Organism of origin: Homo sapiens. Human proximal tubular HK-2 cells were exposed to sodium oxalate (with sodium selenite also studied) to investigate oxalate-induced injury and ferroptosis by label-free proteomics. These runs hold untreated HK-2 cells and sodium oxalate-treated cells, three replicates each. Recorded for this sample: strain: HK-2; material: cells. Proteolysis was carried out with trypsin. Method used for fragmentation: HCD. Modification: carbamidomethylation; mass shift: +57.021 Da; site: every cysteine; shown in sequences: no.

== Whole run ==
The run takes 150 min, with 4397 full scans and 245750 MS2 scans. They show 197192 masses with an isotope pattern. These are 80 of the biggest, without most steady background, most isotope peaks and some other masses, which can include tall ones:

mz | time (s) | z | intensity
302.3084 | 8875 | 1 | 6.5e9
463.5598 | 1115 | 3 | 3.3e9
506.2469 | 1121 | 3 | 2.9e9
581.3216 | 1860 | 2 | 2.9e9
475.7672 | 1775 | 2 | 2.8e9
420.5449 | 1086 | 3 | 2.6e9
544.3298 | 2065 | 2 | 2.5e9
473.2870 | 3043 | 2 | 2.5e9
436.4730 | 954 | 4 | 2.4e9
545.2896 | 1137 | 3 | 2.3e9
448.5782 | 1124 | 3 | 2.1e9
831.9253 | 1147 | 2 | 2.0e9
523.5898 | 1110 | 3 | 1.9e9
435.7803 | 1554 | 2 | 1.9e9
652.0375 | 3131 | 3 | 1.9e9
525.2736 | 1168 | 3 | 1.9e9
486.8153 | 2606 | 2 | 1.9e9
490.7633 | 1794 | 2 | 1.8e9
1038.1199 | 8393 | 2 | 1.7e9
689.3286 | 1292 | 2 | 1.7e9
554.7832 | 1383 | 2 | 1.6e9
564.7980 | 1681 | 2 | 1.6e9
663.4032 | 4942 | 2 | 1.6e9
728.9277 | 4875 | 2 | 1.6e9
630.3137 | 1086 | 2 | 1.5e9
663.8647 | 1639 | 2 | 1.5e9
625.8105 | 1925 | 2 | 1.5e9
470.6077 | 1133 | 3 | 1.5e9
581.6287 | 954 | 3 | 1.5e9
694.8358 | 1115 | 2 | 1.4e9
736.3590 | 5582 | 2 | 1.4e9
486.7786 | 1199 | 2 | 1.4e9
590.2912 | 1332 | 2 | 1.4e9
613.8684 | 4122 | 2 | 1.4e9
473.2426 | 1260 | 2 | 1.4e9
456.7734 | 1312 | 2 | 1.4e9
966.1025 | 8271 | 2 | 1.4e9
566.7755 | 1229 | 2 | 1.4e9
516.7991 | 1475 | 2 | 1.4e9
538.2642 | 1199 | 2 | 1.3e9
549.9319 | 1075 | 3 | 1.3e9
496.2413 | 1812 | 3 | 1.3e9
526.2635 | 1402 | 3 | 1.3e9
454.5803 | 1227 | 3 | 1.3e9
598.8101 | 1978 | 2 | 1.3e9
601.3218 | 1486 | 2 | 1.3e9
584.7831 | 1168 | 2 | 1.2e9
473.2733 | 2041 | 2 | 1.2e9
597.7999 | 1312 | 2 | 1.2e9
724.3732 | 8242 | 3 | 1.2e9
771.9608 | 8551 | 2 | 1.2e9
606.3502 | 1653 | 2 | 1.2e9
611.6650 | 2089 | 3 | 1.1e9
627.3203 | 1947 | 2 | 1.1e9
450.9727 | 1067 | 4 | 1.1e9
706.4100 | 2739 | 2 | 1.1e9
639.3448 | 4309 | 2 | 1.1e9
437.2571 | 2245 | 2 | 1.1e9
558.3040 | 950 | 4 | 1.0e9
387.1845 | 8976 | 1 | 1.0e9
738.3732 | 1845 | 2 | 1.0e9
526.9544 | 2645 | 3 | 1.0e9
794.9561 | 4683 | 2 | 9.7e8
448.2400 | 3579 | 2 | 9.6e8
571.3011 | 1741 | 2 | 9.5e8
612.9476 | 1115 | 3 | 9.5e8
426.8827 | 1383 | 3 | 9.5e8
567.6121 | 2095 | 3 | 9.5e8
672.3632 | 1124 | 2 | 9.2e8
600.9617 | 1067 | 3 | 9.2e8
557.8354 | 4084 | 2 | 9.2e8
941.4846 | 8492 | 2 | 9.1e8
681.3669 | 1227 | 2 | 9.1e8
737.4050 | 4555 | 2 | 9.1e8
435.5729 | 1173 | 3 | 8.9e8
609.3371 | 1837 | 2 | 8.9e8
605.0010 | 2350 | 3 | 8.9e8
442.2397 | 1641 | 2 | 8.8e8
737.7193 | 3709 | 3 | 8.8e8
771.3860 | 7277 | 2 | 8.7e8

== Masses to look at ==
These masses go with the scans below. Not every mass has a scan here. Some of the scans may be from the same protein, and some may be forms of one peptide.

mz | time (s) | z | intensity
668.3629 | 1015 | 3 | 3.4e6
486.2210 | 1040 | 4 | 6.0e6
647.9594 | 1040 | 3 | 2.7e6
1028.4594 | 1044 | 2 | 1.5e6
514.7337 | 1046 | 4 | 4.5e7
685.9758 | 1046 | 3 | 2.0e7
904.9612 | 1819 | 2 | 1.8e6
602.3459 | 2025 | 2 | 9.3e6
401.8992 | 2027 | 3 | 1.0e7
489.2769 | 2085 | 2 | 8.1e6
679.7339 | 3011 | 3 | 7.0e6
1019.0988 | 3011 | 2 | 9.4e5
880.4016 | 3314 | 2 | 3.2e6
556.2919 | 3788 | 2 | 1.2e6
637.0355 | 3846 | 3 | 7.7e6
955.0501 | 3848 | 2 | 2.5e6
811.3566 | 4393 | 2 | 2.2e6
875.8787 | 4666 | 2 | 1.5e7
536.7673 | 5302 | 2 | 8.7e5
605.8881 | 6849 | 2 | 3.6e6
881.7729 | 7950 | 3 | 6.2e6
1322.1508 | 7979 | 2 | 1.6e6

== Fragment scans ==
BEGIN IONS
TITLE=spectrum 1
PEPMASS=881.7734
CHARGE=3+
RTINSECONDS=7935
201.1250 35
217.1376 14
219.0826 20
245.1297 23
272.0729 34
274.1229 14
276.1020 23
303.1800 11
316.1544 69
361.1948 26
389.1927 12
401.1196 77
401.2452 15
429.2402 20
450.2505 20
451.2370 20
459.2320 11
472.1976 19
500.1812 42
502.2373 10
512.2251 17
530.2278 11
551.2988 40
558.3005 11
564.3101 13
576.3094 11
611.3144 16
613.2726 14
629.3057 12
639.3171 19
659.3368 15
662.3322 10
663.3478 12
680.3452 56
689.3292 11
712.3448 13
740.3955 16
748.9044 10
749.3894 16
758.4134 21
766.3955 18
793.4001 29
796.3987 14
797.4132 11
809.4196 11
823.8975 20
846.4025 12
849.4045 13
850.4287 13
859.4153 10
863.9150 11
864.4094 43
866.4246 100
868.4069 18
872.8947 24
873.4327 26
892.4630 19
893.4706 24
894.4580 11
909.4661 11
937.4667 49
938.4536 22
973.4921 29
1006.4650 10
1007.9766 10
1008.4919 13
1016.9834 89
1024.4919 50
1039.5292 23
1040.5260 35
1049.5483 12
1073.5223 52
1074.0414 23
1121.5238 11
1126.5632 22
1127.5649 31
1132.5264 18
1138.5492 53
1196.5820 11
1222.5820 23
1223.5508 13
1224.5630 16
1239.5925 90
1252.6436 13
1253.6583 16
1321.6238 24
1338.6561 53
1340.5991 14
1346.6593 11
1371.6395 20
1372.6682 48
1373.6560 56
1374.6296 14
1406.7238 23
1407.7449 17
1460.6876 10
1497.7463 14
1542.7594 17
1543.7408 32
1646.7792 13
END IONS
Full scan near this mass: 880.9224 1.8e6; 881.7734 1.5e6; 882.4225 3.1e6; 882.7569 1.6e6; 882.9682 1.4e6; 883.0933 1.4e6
Peak annotations: 303.1800 = y2 +QR, 450.2505 = y3 +F, 551.2988 = y4 +T, 680.3452 = y5 +E, 866.4246 = y6 +W, 937.4667 = y7 +A, 1024.4919 = y8 +S, 1138.5492 = y9 +N, 1239.5925 = y10 +T, 1338.6561 = y11 +V, 201.1250 = b2 +SL, 316.1544 = b3 +D, 429.2402 = b4 +I, 576.3094 = b5 +F, 662.3322 = y5-H2O, 849.4045 = y6-NH3, 1121.5238 = y9-NH3, 1321.6238 = y11-NH3, 796.3987 = y14-H2O++, 868.4069 = y16-H2O++, 558.3005 = b5-H2O, 659.3368 = b6-H2O, 758.4134 = b7-H2O, 401.2452 = a4
Ranked matches: {"SLDIFTVGGSGDGVVTNSAWETFQR": "very strong, 99%"}

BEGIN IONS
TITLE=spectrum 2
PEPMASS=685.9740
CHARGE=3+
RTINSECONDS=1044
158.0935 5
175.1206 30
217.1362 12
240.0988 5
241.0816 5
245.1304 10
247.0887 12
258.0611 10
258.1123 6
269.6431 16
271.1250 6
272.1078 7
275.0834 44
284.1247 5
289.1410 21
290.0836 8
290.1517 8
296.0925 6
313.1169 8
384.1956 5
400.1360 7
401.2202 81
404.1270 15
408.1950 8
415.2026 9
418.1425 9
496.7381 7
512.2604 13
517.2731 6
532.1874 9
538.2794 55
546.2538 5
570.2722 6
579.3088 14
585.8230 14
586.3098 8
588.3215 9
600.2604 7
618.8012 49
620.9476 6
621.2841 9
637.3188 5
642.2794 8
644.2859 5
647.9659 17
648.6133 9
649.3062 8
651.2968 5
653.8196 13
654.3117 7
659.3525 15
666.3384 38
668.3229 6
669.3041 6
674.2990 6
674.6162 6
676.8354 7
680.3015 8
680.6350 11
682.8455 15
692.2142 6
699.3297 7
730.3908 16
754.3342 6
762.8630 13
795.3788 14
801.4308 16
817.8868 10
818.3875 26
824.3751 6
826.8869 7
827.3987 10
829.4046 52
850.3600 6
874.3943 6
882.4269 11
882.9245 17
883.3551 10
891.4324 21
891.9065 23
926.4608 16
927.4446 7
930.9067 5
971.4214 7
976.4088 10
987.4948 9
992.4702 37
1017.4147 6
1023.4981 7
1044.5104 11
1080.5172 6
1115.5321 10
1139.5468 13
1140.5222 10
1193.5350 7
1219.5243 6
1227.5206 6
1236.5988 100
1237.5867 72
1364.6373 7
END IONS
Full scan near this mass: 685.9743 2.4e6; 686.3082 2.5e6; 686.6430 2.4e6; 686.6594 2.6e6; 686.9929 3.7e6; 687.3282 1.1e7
Peak annotations: 175.1206 = y1 +R, 401.2202 = y3 +PE, 538.2794 = y4 +H, 269.6431 = y4++, 666.3384 = y5 +Q, 829.4046 = y6 +Y, 415.2026 = y6++, 992.4702 = y7 +Y, 496.7381 = y7++, 1139.5468 = y8 +F, 570.2722 = y8++, 1236.5988 = y9 +P, 618.8012 = y9++, 682.8455 = y10++ +K, 762.8630 = y11++ +C, 826.8869 = y12++ +Q, 971.4214 = y14++ +CE, 275.0834 = b2 +NC, 404.1270 = b3 +E, 532.1874 = b4 +Q, 692.2142 = b5 +C, 158.0935 = y1-NH3, 384.1956 = y3-NH3, 649.3062 = y5-NH3, 817.8868 = y12-H2O++, 818.3875 = y12-NH3++, 247.0887 = a2, 680.3015 = p-NH3+++, 217.1362 = PF-CO internal, 240.0988 = EQ-H2O internal, 245.1304 = PF internal, 258.1123 = EQ internal, 290.0836 = CE internal, 408.1950 = PFY internal, 418.1425 = CEQ internal, 680.6350 = p-NH3+++ iso1
Ranked matches: {"NCEQCKPFYYQHPER": "very strong, 99%"}

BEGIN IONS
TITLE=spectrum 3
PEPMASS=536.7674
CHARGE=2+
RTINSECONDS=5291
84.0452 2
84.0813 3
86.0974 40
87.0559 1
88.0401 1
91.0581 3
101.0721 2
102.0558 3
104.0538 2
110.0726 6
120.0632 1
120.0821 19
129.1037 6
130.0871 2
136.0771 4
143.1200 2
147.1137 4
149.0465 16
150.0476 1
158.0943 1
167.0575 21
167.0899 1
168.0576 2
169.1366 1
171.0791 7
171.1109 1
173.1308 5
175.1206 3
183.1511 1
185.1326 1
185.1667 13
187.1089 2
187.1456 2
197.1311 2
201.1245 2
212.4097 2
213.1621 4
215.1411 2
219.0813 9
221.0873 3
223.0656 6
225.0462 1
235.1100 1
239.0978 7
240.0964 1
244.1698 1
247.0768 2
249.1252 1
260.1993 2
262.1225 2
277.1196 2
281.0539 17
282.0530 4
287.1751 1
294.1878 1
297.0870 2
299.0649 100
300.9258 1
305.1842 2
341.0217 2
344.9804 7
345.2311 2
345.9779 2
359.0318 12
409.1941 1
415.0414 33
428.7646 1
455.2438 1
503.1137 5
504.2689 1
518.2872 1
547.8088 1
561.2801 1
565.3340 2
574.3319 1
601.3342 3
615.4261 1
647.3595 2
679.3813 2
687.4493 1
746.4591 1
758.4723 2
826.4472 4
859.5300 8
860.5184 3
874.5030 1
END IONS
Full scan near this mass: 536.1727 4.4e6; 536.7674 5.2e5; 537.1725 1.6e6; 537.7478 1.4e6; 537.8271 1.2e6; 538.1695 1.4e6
Peak annotations: 147.1137 = y1 +K, 305.1842 = y3 +AS, 565.3340 = y5 +FL, 679.3813 = y6 +N, 826.4472 = y7 +F, 247.0768 = b2 +DM, 129.1037 = y1-H2O, 130.0871 = y1-NH3, 287.1751 = y3-H2O, 201.1245 = y4-NH3++, 88.0401 = a1, 219.0813 = a2, 84.0813 = imm(K-NH3), 86.0974 = imm(L/I), 87.0559 = imm(N), 104.0538 = imm(M), 120.0821 = imm(F)
Ranked matches: {"DMFNFLASK": "moderate, 65%"}

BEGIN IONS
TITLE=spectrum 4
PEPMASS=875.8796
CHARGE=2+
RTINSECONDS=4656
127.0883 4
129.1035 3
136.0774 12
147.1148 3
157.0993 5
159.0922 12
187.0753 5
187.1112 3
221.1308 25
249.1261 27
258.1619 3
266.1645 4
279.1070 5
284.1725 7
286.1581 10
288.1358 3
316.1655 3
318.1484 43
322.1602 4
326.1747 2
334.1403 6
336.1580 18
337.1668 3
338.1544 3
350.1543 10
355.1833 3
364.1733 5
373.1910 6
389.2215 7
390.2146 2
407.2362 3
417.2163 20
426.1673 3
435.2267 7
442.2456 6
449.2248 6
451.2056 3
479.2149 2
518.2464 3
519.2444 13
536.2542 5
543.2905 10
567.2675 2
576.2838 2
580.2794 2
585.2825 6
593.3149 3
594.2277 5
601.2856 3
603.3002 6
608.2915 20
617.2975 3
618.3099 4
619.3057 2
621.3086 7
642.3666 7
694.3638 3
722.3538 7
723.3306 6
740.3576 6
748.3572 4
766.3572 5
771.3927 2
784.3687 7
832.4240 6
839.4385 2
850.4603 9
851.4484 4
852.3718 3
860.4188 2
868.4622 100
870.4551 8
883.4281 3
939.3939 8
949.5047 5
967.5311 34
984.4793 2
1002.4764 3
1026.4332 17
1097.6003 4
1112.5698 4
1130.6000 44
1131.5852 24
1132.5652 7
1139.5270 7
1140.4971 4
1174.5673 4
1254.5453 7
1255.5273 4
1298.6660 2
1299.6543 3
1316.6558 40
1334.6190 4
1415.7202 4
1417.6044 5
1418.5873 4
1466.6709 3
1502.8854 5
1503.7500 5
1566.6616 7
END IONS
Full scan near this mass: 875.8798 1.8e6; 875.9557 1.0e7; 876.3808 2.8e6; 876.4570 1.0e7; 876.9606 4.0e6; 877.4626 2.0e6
Peak annotations: 147.1148 = y1 +K, 364.1733 = y3 +GC, 608.2915 = y5 +PF, 723.3306 = y6 +D, 852.3718 = y7 +E, 939.3939 = y8 +S, 1026.4332 = y9 +S, 1139.5270 = y10 +L, 1254.5453 = y11 +D, 1417.6044 = y12 +Y, 187.0753 = b2 +EG, 334.1403 = b3 +F, 129.1035 = y1-H2O, 594.2277 = b5-H2O, 136.0774 = imm(Y)
Ranked matches: {"EGFYDLSSEDPFGCK": "strong, 90%"}
Likely co-fragmented peptide: TFSVWYVPEVTGTHK [z=2] - 249.1261 = b2, 284.1725 = y2, 336.1580 = b3, 435.2267 = b4, 442.2456 = y4, 543.2905 = y5, 621.3086 = b5, 642.3666 = y6, 868.4622 = y8, 967.5311 = y9, 1130.6000 = y10

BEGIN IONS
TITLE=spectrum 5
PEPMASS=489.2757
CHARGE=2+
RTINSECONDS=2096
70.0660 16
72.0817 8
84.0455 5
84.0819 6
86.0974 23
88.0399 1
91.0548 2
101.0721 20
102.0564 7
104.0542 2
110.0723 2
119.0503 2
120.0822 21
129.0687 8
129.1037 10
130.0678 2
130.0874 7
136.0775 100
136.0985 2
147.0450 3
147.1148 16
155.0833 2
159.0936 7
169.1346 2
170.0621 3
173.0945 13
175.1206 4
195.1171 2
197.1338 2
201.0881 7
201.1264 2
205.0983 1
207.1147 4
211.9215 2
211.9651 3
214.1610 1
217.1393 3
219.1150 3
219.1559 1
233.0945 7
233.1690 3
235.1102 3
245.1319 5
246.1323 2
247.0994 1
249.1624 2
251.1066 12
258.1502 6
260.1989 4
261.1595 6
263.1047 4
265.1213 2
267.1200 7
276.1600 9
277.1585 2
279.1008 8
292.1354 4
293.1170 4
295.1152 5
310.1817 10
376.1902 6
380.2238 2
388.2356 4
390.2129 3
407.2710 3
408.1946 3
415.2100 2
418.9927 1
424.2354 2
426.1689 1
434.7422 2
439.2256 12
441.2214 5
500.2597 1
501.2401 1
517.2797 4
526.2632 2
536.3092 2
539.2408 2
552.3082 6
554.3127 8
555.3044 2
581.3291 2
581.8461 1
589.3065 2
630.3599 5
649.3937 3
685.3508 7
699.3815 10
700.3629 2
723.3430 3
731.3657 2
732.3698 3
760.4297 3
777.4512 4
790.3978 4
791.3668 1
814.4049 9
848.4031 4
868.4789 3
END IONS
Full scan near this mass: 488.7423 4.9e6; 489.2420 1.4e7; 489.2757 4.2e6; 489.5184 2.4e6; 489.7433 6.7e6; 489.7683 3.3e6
Peak annotations: 147.1148 = y1 +K, 260.1989 = y2 +I, 407.2710 = y3 +F, 536.3092 = y4 +E, 649.3937 = y5 +L, 777.4512 = y6 +Q, 201.0881 = b2 +AE, 129.1037 = y1-H2O, 130.0874 = y1-NH3, 760.4297 = y6-NH3, 380.2238 = y6-H2O++, 814.4049 = b7-NH3, 173.0945 = a2, 84.0455 = imm(E-H2O), 84.0819 = imm(K-NH3), 86.0974 = imm(L/I), 101.0721 = imm(Q), 102.0564 = imm(E), 120.0822 = imm(F)
Ranked matches: {"AEQLEFIK": "strong, 85%"}

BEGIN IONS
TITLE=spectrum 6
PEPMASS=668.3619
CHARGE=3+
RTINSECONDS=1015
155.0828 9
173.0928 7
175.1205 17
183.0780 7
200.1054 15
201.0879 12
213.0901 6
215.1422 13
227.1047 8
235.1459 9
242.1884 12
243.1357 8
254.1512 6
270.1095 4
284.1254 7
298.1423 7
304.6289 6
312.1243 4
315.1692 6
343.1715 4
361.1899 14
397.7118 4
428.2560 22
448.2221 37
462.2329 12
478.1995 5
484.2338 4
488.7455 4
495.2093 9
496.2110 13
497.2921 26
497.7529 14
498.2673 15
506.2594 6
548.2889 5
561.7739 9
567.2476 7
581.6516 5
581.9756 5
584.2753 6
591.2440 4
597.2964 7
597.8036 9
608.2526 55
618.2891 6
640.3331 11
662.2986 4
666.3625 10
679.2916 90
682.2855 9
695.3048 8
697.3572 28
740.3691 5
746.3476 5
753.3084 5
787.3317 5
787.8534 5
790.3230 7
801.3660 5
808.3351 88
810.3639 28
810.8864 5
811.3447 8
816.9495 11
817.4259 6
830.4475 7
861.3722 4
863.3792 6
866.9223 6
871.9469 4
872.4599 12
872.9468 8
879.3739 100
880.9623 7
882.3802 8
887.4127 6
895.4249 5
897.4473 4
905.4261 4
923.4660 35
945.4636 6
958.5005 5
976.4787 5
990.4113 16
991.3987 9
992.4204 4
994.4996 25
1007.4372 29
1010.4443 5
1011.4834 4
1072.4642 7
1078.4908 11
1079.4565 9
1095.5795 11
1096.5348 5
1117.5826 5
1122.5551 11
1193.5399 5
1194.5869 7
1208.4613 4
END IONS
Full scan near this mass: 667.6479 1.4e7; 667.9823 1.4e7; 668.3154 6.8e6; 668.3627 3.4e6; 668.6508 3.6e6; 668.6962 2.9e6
Peak annotations: 175.1205 = y1 +R, 830.4475 = y7, 958.5005 = y8 +Q, 1095.5795 = y9 +H, 548.2889 = y9++, 666.3625 = y11++ +HV, 880.9623 = y15++, 945.4636 = y16++ +E, 243.1357 = b2 +LE, 871.9469 = y15-H2O++, 872.4599 = y15-NH3++, 215.1422 = a2
Ranked matches: {"LEQSTLHVHQSQQQALR": "strong, 90%"}
Likely co-fragmented peptide: IKADPDGPEAQAEACSGER [z=3] - 242.1884 = b2, 608.2526 = y5, 640.3331 = b6, 697.3572 = b7, 1122.5551 = b11

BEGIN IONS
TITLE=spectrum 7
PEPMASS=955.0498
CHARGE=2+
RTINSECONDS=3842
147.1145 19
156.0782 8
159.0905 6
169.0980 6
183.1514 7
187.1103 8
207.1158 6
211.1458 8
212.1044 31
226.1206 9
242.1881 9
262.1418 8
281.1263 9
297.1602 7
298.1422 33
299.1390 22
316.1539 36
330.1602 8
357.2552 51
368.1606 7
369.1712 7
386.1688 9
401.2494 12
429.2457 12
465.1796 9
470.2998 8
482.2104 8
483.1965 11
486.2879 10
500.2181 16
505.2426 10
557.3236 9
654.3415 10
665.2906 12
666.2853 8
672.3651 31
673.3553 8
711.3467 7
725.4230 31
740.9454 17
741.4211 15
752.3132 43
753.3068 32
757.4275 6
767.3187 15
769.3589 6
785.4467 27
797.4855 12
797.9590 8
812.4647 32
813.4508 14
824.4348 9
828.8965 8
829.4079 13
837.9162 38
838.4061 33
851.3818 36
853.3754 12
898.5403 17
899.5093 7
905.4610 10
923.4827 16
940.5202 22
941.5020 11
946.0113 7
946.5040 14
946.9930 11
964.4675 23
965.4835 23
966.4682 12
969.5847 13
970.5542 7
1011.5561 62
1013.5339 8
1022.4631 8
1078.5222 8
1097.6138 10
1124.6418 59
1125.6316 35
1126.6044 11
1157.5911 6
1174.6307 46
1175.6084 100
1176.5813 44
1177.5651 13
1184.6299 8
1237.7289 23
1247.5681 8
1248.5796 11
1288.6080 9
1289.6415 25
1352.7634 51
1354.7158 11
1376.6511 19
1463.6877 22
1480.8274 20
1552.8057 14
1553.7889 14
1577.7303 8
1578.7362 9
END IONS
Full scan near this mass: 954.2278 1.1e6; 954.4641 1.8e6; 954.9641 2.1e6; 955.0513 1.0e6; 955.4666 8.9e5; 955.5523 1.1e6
Peak annotations: 147.1145 = y1 +K, 357.2552 = y3 +PL, 486.2879 = y4 +E, 725.4230 = y7 +PAA, 812.4647 = y8 +S, 940.5202 = y9 +Q, 1011.5561 = y10 +A, 1124.6418 = y11 +L, 1237.7289 = y12 +I, 1480.8274 = y14 +KD, 797.4855 = y15++ +I, 187.1103 = b2 +VS, 316.1539 = b3 +E, 429.2457 = b4 +I, 557.3236 = b5 +K, 672.3651 = b6 +D, 785.4467 = b7 +I, 898.5403 = b8 +L, 969.5847 = b9 +A, 1097.6138 = b10 +Q, 1184.6299 = b11 +S, 1352.7634 = b13 +PA, 1552.8057 = b15 +AE, 242.1881 = y2-H2O, 923.4827 = y9-NH3, 169.0980 = b2-H2O, 298.1422 = b3-H2O, 654.3415 = b6-H2O, 946.5040 = p-NH3++, 470.2998 = IKDI internal
Ranked matches: {"VSEIKDILAQSPAAEPLK": "very strong, 99%"}
Likely co-fragmented peptide: FSPNSSNPIIVSCGWDK [z=2] - 262.1418 = y2, 505.2426 = y4, 752.3132 = y6, 851.3818 = y7, 964.4675 = y8

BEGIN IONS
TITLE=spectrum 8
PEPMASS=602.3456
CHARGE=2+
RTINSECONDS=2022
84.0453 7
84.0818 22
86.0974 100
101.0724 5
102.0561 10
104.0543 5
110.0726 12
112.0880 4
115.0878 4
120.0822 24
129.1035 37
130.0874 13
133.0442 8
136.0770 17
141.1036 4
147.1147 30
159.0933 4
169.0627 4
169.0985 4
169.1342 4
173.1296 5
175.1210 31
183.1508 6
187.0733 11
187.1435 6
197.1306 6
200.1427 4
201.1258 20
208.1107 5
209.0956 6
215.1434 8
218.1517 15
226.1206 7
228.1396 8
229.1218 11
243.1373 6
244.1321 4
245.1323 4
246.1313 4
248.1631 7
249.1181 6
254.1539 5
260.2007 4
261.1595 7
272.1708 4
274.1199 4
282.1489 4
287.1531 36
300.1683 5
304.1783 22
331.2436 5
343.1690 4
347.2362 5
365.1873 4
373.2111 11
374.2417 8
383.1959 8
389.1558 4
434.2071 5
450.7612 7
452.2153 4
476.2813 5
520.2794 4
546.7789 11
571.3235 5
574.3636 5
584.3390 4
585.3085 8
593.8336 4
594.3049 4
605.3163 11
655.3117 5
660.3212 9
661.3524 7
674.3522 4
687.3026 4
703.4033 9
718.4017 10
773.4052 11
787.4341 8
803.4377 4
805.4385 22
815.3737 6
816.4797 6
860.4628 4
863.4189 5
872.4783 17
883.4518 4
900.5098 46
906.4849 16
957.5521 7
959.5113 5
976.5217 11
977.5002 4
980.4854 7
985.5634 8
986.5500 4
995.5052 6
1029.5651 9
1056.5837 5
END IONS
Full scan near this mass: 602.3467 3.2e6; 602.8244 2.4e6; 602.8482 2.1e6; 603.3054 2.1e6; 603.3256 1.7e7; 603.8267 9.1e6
Peak annotations: 175.1210 = y1 +R, 803.4377 = y7, 1056.5837 = y9 +RP, 304.1783 = b2 +FR, 674.3522 = b6, 787.4341 = b7 +L, 900.5098 = b8 +I, 450.7612 = b8++, 1029.5651 = b9 +E, 520.2794 = y9-NH3++, 287.1531 = b2-NH3, 593.8336 = p-NH3++, 84.0453 = imm(E-H2O), 86.0974 = imm(L/I), 102.0561 = imm(E), 104.0543 = imm(M), 112.0880 = imm(R-NH3), 120.0822 = imm(F)
Ranked matches: {"FRPAAMLIER": "very strong, 98%"}

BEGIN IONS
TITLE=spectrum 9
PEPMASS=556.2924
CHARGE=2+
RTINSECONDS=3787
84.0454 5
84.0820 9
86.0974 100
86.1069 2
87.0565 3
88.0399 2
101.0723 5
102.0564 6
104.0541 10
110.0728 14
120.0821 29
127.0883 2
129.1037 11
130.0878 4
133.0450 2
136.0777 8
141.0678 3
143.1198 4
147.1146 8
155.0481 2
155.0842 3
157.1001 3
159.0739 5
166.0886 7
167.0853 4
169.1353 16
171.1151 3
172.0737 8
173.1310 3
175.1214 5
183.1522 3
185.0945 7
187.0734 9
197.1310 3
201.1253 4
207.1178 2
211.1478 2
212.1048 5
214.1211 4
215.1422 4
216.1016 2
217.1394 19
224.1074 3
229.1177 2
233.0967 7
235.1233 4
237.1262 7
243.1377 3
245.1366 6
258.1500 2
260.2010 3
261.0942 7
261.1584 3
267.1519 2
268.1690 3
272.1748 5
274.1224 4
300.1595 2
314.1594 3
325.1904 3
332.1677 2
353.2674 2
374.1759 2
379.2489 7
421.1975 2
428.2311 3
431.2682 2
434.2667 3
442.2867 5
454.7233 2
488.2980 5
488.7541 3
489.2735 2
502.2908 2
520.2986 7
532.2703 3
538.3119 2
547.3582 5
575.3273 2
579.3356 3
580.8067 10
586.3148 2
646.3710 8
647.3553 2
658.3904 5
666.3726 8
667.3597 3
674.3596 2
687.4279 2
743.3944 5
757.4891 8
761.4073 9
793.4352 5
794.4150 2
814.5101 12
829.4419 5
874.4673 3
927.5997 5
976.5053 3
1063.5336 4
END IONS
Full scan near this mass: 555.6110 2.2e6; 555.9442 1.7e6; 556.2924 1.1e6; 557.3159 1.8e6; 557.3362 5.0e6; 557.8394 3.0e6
Peak annotations: 147.1146 = y1 +K, 260.2010 = y2 +L, 488.2980 = y4 +PM, 575.3273 = y5 +S, 646.3710 = y6 +A, 793.4352 = y7 +F, 172.0737 = b2 +GN, 129.1037 = y1-H2O, 130.0878 = y1-NH3, 155.0481 = b2-NH3, 84.0820 = imm(K-NH3), 86.0974 = imm(L/I), 87.0565 = imm(N), 104.0541 = imm(M), 120.0821 = imm(F)
Ranked matches: {"GNFFASPMLK": "strong, 90%"}

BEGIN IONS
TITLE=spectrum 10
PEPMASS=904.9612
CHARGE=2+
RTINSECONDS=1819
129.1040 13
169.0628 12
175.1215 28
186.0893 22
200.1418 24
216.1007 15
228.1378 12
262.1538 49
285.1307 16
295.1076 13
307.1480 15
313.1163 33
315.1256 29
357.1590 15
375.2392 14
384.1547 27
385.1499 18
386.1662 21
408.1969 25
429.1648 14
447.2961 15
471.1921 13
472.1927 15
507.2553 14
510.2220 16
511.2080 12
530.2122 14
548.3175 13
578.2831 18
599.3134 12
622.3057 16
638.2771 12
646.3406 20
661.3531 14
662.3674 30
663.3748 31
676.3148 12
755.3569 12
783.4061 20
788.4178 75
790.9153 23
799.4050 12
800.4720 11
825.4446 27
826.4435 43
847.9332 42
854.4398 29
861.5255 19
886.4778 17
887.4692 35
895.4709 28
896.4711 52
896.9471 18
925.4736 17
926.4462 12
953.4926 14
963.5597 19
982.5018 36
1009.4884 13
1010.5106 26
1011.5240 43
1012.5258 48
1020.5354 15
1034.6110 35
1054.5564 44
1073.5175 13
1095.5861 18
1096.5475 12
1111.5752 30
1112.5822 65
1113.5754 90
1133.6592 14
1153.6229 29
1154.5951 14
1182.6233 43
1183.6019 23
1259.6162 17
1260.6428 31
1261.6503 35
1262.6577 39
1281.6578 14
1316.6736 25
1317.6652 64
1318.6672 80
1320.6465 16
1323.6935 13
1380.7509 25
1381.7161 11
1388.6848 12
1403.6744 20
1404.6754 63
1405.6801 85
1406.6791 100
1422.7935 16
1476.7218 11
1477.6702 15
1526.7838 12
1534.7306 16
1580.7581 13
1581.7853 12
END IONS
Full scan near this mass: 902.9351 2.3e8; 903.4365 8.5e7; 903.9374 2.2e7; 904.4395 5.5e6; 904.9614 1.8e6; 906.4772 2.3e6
Peak annotations: 646.3406 = y5, 783.4061 = y6 +H, 854.4398 = y7 +A, 953.4926 = y8 +V, 1054.5564 = y9 +T, 1153.6229 = y10 +V, 662.3674 = y12++ +GL, 1380.7509 = y13 +G, 799.4050 = y15++ +GC, 847.9332 = y16++ +P, 429.1648 = b5, 755.3569 = b9, 1534.7306 = b16, 129.1040 = y1-H2O, 1580.7581 = y15-NH3, 638.2771 = b8-H2O, 1259.6162 = b14-H2O
Ranked matches: {"GGPGCGGLVTVAHNAWQK": "strong, 90%"}

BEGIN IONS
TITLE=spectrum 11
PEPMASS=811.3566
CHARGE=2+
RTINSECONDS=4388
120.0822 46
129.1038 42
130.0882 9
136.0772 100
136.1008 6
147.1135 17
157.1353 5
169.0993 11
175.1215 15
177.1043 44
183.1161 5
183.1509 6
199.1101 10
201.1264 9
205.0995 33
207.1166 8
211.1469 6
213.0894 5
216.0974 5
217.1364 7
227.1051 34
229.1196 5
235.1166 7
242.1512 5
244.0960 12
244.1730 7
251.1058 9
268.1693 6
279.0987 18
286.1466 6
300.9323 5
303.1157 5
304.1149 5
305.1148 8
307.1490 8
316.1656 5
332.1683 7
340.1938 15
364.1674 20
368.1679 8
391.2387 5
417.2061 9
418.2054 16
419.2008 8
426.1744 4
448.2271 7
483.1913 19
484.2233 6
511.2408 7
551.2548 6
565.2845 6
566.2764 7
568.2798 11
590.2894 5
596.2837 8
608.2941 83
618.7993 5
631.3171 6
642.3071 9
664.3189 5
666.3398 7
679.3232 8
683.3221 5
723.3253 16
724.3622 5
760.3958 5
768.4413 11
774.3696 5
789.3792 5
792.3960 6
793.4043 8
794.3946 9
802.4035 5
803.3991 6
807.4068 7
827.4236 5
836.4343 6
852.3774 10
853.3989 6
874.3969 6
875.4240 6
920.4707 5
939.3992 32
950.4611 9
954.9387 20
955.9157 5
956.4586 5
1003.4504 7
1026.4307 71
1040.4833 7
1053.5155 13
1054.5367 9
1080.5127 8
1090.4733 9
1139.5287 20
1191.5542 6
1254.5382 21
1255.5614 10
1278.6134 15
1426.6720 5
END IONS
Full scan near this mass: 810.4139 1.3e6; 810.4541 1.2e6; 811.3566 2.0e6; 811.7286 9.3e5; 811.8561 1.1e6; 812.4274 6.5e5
Relative to scan 4, the neutral mass is about 129.05 Da lighter. Shared peaks include that scan's y3, y5, y6, y7, y8, y9, y10 and y11. Moved by the same mass: scan 4's b3 to 205.0995 (b2 here).
Peak annotations: 147.1135 = y1 +K, 307.1490 = y2 +C, 364.1674 = y3 +G, 511.2408 = y4 +F, 608.2941 = y5 +P, 723.3253 = y6 +D, 852.3774 = y7 +E, 939.3992 = y8 +S, 1026.4307 = y9 +S, 1139.5287 = y10 +L, 1254.5382 = y11 +D, 205.0995 = b2 +GF, 368.1679 = b3 +Y, 483.1913 = b4 +D, 596.2837 = b5 +L, 683.3221 = b6 +S, 129.1038 = y1-H2O, 130.0882 = y1-NH3, 177.1043 = a2, 568.2798 = a5, 183.1161 = LS-H2O internal, 201.1264 = LS internal, 213.0894 = DP internal, 229.1196 = DL internal, 251.1058 = YD-CO internal, 279.0987 = YD internal, 304.1149 = SSE internal, 417.2061 = LSSE internal, 426.1744 = FYD internal, 120.0822 = imm(F), 136.0772 = imm(Y)
Ranked matches: {"GFYDLSSEDPFGCK": "very strong, 99%"}

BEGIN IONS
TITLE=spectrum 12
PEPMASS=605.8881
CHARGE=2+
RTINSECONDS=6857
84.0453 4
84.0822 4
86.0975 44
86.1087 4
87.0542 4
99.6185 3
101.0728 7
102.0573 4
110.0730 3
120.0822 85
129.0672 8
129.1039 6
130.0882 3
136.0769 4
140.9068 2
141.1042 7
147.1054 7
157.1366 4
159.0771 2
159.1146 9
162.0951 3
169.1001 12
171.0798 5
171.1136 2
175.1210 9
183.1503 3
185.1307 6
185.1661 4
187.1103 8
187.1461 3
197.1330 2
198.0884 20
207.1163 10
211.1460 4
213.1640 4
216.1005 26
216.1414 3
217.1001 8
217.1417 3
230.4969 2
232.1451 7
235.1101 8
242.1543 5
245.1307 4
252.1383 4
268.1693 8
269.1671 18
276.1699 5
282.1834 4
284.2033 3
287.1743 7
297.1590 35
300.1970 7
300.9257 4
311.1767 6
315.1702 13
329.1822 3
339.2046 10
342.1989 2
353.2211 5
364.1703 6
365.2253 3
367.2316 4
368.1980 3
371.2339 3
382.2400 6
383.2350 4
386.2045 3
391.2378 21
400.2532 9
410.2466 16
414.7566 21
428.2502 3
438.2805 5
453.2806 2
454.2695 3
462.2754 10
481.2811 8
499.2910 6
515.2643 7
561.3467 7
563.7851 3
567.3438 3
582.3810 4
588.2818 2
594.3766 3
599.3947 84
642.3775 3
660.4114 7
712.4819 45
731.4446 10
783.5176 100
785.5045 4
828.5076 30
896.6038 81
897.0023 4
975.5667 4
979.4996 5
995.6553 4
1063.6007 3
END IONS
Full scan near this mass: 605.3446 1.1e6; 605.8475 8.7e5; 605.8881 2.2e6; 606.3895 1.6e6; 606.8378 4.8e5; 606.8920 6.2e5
Peak annotations: 175.1210 = y1 +R, 276.1699 = y2 +T, 599.3947 = y5 +PLL, 712.4819 = y6 +L, 783.5176 = y7 +A, 896.6038 = y8 +L, 129.0672 = b2 +GA, 216.1005 = b3 +S, 315.1702 = b4 +V, 499.2910 = b6 +LA, 198.0884 = b3-H2O, 297.1590 = b4-H2O, 410.2466 = b5-H2O, 481.2811 = b6-H2O, 101.0728 = a2, 287.1743 = a4, 157.1366 = LA-CO internal, 159.0771 = AS internal, 159.1146 = SV-CO internal, 169.1001 = SV-H2O internal, 183.1503 = LP-CO internal, 185.1307 = LA internal, 185.1661 = VL-CO internal, 187.1103 = SV internal, 211.1460 = LP internal, 213.1640 = VL internal, 282.1834 = ALP internal, 300.1970 = SVL internal, 371.2339 = ASVL internal, 86.0975 = imm(L/I)
Ranked matches: {"GASVLALPLLTR": "very strong, 99%"}

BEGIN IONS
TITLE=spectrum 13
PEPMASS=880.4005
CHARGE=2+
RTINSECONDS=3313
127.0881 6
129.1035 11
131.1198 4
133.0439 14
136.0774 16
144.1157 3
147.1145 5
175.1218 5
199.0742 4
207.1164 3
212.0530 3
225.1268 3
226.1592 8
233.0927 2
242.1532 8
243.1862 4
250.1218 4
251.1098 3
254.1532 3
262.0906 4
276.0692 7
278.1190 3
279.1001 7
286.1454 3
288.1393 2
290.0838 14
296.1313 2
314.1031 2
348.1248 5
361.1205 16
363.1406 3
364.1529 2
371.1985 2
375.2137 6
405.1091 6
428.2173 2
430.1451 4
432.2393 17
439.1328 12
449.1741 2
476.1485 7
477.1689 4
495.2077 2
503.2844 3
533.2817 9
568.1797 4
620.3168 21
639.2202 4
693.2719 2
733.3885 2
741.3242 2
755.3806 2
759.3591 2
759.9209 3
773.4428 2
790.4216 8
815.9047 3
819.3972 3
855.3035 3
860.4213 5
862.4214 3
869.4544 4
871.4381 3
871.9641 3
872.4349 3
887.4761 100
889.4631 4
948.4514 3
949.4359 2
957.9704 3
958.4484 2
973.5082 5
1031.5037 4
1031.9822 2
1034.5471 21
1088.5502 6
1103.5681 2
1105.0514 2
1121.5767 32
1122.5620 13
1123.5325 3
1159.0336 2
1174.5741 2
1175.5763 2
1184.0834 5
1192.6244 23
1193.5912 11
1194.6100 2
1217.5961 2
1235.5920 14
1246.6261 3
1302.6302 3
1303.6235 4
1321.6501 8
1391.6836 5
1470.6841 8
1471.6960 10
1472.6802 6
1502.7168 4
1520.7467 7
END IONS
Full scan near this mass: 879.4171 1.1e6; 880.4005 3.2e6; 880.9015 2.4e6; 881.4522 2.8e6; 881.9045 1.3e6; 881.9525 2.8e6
Peak annotations: 147.1145 = y1 +K, 375.2137 = y3 +PM, 432.2393 = y4 +G, 533.2817 = y5 +T, 620.3168 = y6 +S, 733.3885 = y7 +I, 790.4216 = y8 +G, 887.4761 = y9 +P, 1034.5471 = y10 +F, 1121.5767 = y11 +S, 1192.6244 = y12 +A, 1321.6501 = y13 +E, 279.1001 = b2 +YD, 439.1328 = b3 +C, 568.1797 = b4 +E, 639.2202 = b5 +A, 129.1035 = y1-H2O, 869.4544 = y9-H2O, 1103.5681 = y11-H2O, 1175.5763 = y12-NH3, 855.3035 = b7-H2O, 251.1098 = a2, 262.0906 = CE-CO internal, 276.0692 = DC internal, 290.0838 = CE internal, 361.1205 = CEA internal, 405.1091 = DCE internal, 476.1485 = DCEA internal, 133.0439 = imm(C(cam)), 136.0774 = imm(Y)
Ranked matches: {"YDCEASFPGISTGPMK": "very strong, 99%"}

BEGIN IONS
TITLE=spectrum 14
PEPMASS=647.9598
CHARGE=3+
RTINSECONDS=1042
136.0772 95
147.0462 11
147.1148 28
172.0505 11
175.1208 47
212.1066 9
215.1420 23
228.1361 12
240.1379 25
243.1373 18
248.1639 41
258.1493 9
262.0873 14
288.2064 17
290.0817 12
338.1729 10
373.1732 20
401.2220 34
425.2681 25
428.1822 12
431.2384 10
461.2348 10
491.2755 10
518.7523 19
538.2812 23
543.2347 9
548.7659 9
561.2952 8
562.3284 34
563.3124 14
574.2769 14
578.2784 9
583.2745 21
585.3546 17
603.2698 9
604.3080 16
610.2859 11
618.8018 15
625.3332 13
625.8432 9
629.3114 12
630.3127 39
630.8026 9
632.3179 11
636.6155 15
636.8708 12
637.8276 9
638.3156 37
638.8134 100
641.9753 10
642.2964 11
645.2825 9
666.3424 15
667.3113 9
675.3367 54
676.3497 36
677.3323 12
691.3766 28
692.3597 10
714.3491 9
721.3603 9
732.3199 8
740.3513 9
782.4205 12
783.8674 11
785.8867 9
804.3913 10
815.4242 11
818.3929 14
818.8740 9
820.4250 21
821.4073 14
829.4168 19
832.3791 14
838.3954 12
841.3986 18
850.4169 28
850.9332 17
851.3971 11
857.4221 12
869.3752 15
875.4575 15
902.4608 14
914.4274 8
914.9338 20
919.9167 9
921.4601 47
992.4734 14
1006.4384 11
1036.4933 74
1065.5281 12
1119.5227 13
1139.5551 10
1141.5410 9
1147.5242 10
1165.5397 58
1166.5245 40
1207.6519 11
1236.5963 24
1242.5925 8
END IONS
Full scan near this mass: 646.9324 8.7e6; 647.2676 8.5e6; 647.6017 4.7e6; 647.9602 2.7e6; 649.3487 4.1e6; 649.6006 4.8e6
Compared with scan 2, the neutral mass is about 114.04 Da lighter. The peaks in common include scan 2's y1, y3, y4, y5, y7, y9 and y9++. Shifted by that mass: scan 2's b3 to 290.0817 (b2 here).
Peak annotations: 175.1208 = y1 +R, 401.2220 = y3 +PE, 538.2812 = y4 +H, 666.3424 = y5 +Q, 992.4734 = y7 +YY, 1236.5963 = y9 +PF, 618.8018 = y9++, 290.0817 = b2 +CE, 610.2859 = y9-NH3++, 262.0873 = a2, 136.0772 = imm(Y)
Ranked matches: {"CEQCKPFYYQHPER": "strong, 95%"}

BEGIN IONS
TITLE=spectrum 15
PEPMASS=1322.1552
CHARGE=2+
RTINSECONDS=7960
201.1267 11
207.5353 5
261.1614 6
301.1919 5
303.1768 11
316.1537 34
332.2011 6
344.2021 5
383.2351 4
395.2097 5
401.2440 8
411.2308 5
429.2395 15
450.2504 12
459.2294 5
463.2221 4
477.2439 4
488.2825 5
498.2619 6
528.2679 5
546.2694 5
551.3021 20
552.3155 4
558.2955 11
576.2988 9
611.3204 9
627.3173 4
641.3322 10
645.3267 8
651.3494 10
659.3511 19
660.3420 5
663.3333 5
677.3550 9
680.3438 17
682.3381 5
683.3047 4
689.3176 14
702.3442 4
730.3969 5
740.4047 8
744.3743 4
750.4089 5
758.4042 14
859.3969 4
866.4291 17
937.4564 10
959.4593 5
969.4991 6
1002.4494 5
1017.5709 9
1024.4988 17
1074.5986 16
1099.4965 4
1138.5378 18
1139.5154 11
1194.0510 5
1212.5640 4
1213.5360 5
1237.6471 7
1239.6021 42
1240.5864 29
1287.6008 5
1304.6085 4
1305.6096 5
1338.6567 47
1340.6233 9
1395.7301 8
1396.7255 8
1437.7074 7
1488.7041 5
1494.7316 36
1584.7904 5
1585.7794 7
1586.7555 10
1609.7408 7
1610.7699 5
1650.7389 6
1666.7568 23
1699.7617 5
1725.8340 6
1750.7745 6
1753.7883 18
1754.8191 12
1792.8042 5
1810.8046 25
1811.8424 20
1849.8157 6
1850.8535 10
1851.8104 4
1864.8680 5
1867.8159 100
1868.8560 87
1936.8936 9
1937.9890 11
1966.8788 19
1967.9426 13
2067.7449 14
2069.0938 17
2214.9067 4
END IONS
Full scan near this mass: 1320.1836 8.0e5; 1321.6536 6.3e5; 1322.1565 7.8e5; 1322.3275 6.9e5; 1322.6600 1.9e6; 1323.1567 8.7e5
The same neutral mass as scan 1, in a different charge state and at about the same time. Recurring here: that scan's y4, y5, y6, y7, y8, y9, y10 and y11.
Peak annotations: 303.1768 = y2 +QR, 450.2504 = y3 +F, 551.3021 = y4 +T, 680.3438 = y5 +E, 866.4291 = y6 +W, 937.4564 = y7 +A, 1024.4988 = y8 +S, 1138.5378 = y9 +N, 1239.6021 = y10 +T, 1338.6567 = y11 +V, 1437.7074 = y12 +V, 1494.7316 = y13 +G, 1609.7408 = y14 +D, 1666.7568 = y15 +G, 1753.7883 = y16 +S, 1810.8046 = y17 +G, 201.1267 = b2 +SL, 316.1537 = b3 +D, 429.2395 = b4 +I, 576.2988 = b5 +F, 677.3550 = b6 +T, 1305.6096 = b14, 1792.8042 = y17-H2O, 1849.8157 = y18-H2O, 1850.8535 = y18-NH3, 1099.4965 = y21-NH3++, 411.2308 = b4-H2O, 558.2955 = b5-H2O, 659.3511 = b6-H2O, 758.4042 = b7-H2O, 1287.6008 = b14-H2O, 401.2440 = a4
Ranked matches: {"SLDIFTVGGSGDGVVTNSAWETFQR": "very strong, 99%"}

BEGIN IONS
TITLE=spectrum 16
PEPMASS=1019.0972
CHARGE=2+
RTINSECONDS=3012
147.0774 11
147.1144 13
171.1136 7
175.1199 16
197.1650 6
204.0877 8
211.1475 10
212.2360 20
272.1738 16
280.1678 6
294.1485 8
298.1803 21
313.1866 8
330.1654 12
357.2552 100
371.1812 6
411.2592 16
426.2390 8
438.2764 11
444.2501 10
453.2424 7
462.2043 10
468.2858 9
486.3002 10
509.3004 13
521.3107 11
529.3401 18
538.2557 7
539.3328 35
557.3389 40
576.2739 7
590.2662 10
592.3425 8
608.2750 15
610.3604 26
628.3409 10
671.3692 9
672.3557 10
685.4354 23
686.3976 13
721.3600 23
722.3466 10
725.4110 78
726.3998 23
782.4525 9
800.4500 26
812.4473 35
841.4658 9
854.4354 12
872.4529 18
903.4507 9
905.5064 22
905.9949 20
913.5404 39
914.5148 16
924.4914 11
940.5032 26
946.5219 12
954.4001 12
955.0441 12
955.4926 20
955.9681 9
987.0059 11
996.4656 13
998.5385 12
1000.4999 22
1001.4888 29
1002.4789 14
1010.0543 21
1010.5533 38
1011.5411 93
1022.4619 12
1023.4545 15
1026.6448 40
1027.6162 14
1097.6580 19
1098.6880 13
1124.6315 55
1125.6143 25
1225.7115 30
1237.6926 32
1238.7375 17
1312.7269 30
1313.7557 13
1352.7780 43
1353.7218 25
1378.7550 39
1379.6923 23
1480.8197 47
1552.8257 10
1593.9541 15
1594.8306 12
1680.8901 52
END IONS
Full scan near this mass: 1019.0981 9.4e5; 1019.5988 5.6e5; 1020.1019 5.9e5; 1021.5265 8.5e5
Compared with scan 7, the neutral mass is about 128.09 Da heavier. Recurring here: scan 7's y1, y3, y4, y7, y8, y9, y10 and y11. Shifted by that mass: scan 7's b3 to 444.2501 (b4 here), b4 to 557.3389 (b5 here), b6 to 800.4500 (b7 here), b7 to 913.5404 (b8 here), b9 to 1097.6580 (b10 here).
Peak annotations: 147.1144 = y1 +K, 357.2552 = y3 +PL, 486.3002 = y4 +E, 725.4110 = y7 +PAA, 812.4473 = y8 +S, 940.5032 = y9 +Q, 1011.5411 = y10 +A, 1124.6315 = y11 +L, 1237.6926 = y12 +I, 905.5064 = y17++, 955.0441 = y18++ +V, 444.2501 = b4, 557.3389 = b5 +I, 685.4354 = b6 +K, 800.4500 = b7 +D, 913.5404 = b8 +I, 1097.6580 = b10 +LA, 1225.7115 = b11 +Q, 1312.7269 = b12 +S, 1480.8197 = b14 +PA, 1680.8901 = b16 +AE, 468.2858 = y4-H2O, 610.3604 = y6-H2O, 946.5219 = y18-NH3++, 211.1475 = b2-NH3, 298.1803 = b3-NH3, 426.2390 = b4-H2O, 782.4525 = b7-H2O, 1010.5533 = p-NH3++, 313.1866 = LAQ internal, 330.1654 = SEI internal
Ranked matches: {"KVSEIKDILAQSPAAEPLK": "very strong, 99%"}

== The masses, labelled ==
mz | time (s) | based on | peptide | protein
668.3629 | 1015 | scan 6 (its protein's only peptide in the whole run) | LEQSTLHVHQSQQQALR | GHDC (rests on one peptide)
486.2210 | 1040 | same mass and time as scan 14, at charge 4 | CEQCKPFYYQHPER | LAMB1
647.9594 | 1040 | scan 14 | CEQCKPFYYQHPER | LAMB1
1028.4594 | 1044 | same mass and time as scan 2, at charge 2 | NCEQCKPFYYQHPER | LAMB1
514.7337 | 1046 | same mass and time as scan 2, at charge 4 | NCEQCKPFYYQHPER | LAMB1
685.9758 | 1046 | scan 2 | NCEQCKPFYYQHPER | LAMB1
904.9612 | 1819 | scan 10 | GGPGCGGLVTVAHNAWQK | LAMB1
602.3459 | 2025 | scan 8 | FRPAAMLIER | LAMB1
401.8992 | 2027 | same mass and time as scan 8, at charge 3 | FRPAAMLIER | LAMB1
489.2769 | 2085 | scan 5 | AEQLEFIK | LAMB1
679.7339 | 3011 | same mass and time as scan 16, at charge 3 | KVSEIKDILAQSPAAEPLK | LAMB1
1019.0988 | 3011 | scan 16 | KVSEIKDILAQSPAAEPLK | LAMB1
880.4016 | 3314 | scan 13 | YDCEASFPGISTGPMK | LAMB1
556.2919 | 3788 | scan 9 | GNFFASPMLK | RACGAP1
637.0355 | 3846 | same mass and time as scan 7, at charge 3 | VSEIKDILAQSPAAEPLK | LAMB1
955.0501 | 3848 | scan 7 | VSEIKDILAQSPAAEPLK | LAMB1
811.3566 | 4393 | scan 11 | GFYDLSSEDPFGCK | LAMB1
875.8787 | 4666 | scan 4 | EGFYDLSSEDPFGCK | LAMB1
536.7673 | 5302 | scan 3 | DMFNFLASK (uncertain) | KMT2A, if the peptide is right
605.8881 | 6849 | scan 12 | GASVLALPLLTR | ICMT
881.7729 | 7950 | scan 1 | SLDIFTVGGSGDGVVTNSAWETFQR | LAMB1
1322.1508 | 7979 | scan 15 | SLDIFTVGGSGDGVVTNSAWETFQR | LAMB1

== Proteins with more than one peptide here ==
- Scans 1, 2, 4, 5, 7, 8, 10, 11, 13, 14, 15 and 16: 11 peptides of Laminin subunit beta-1 (LAMB1, P07942). These scans cover residues 143-152, 168-183, 373-387, 442-456, 712-736, 1226-1244, 1303-1310 and 1426-1443 of its 1786 residues.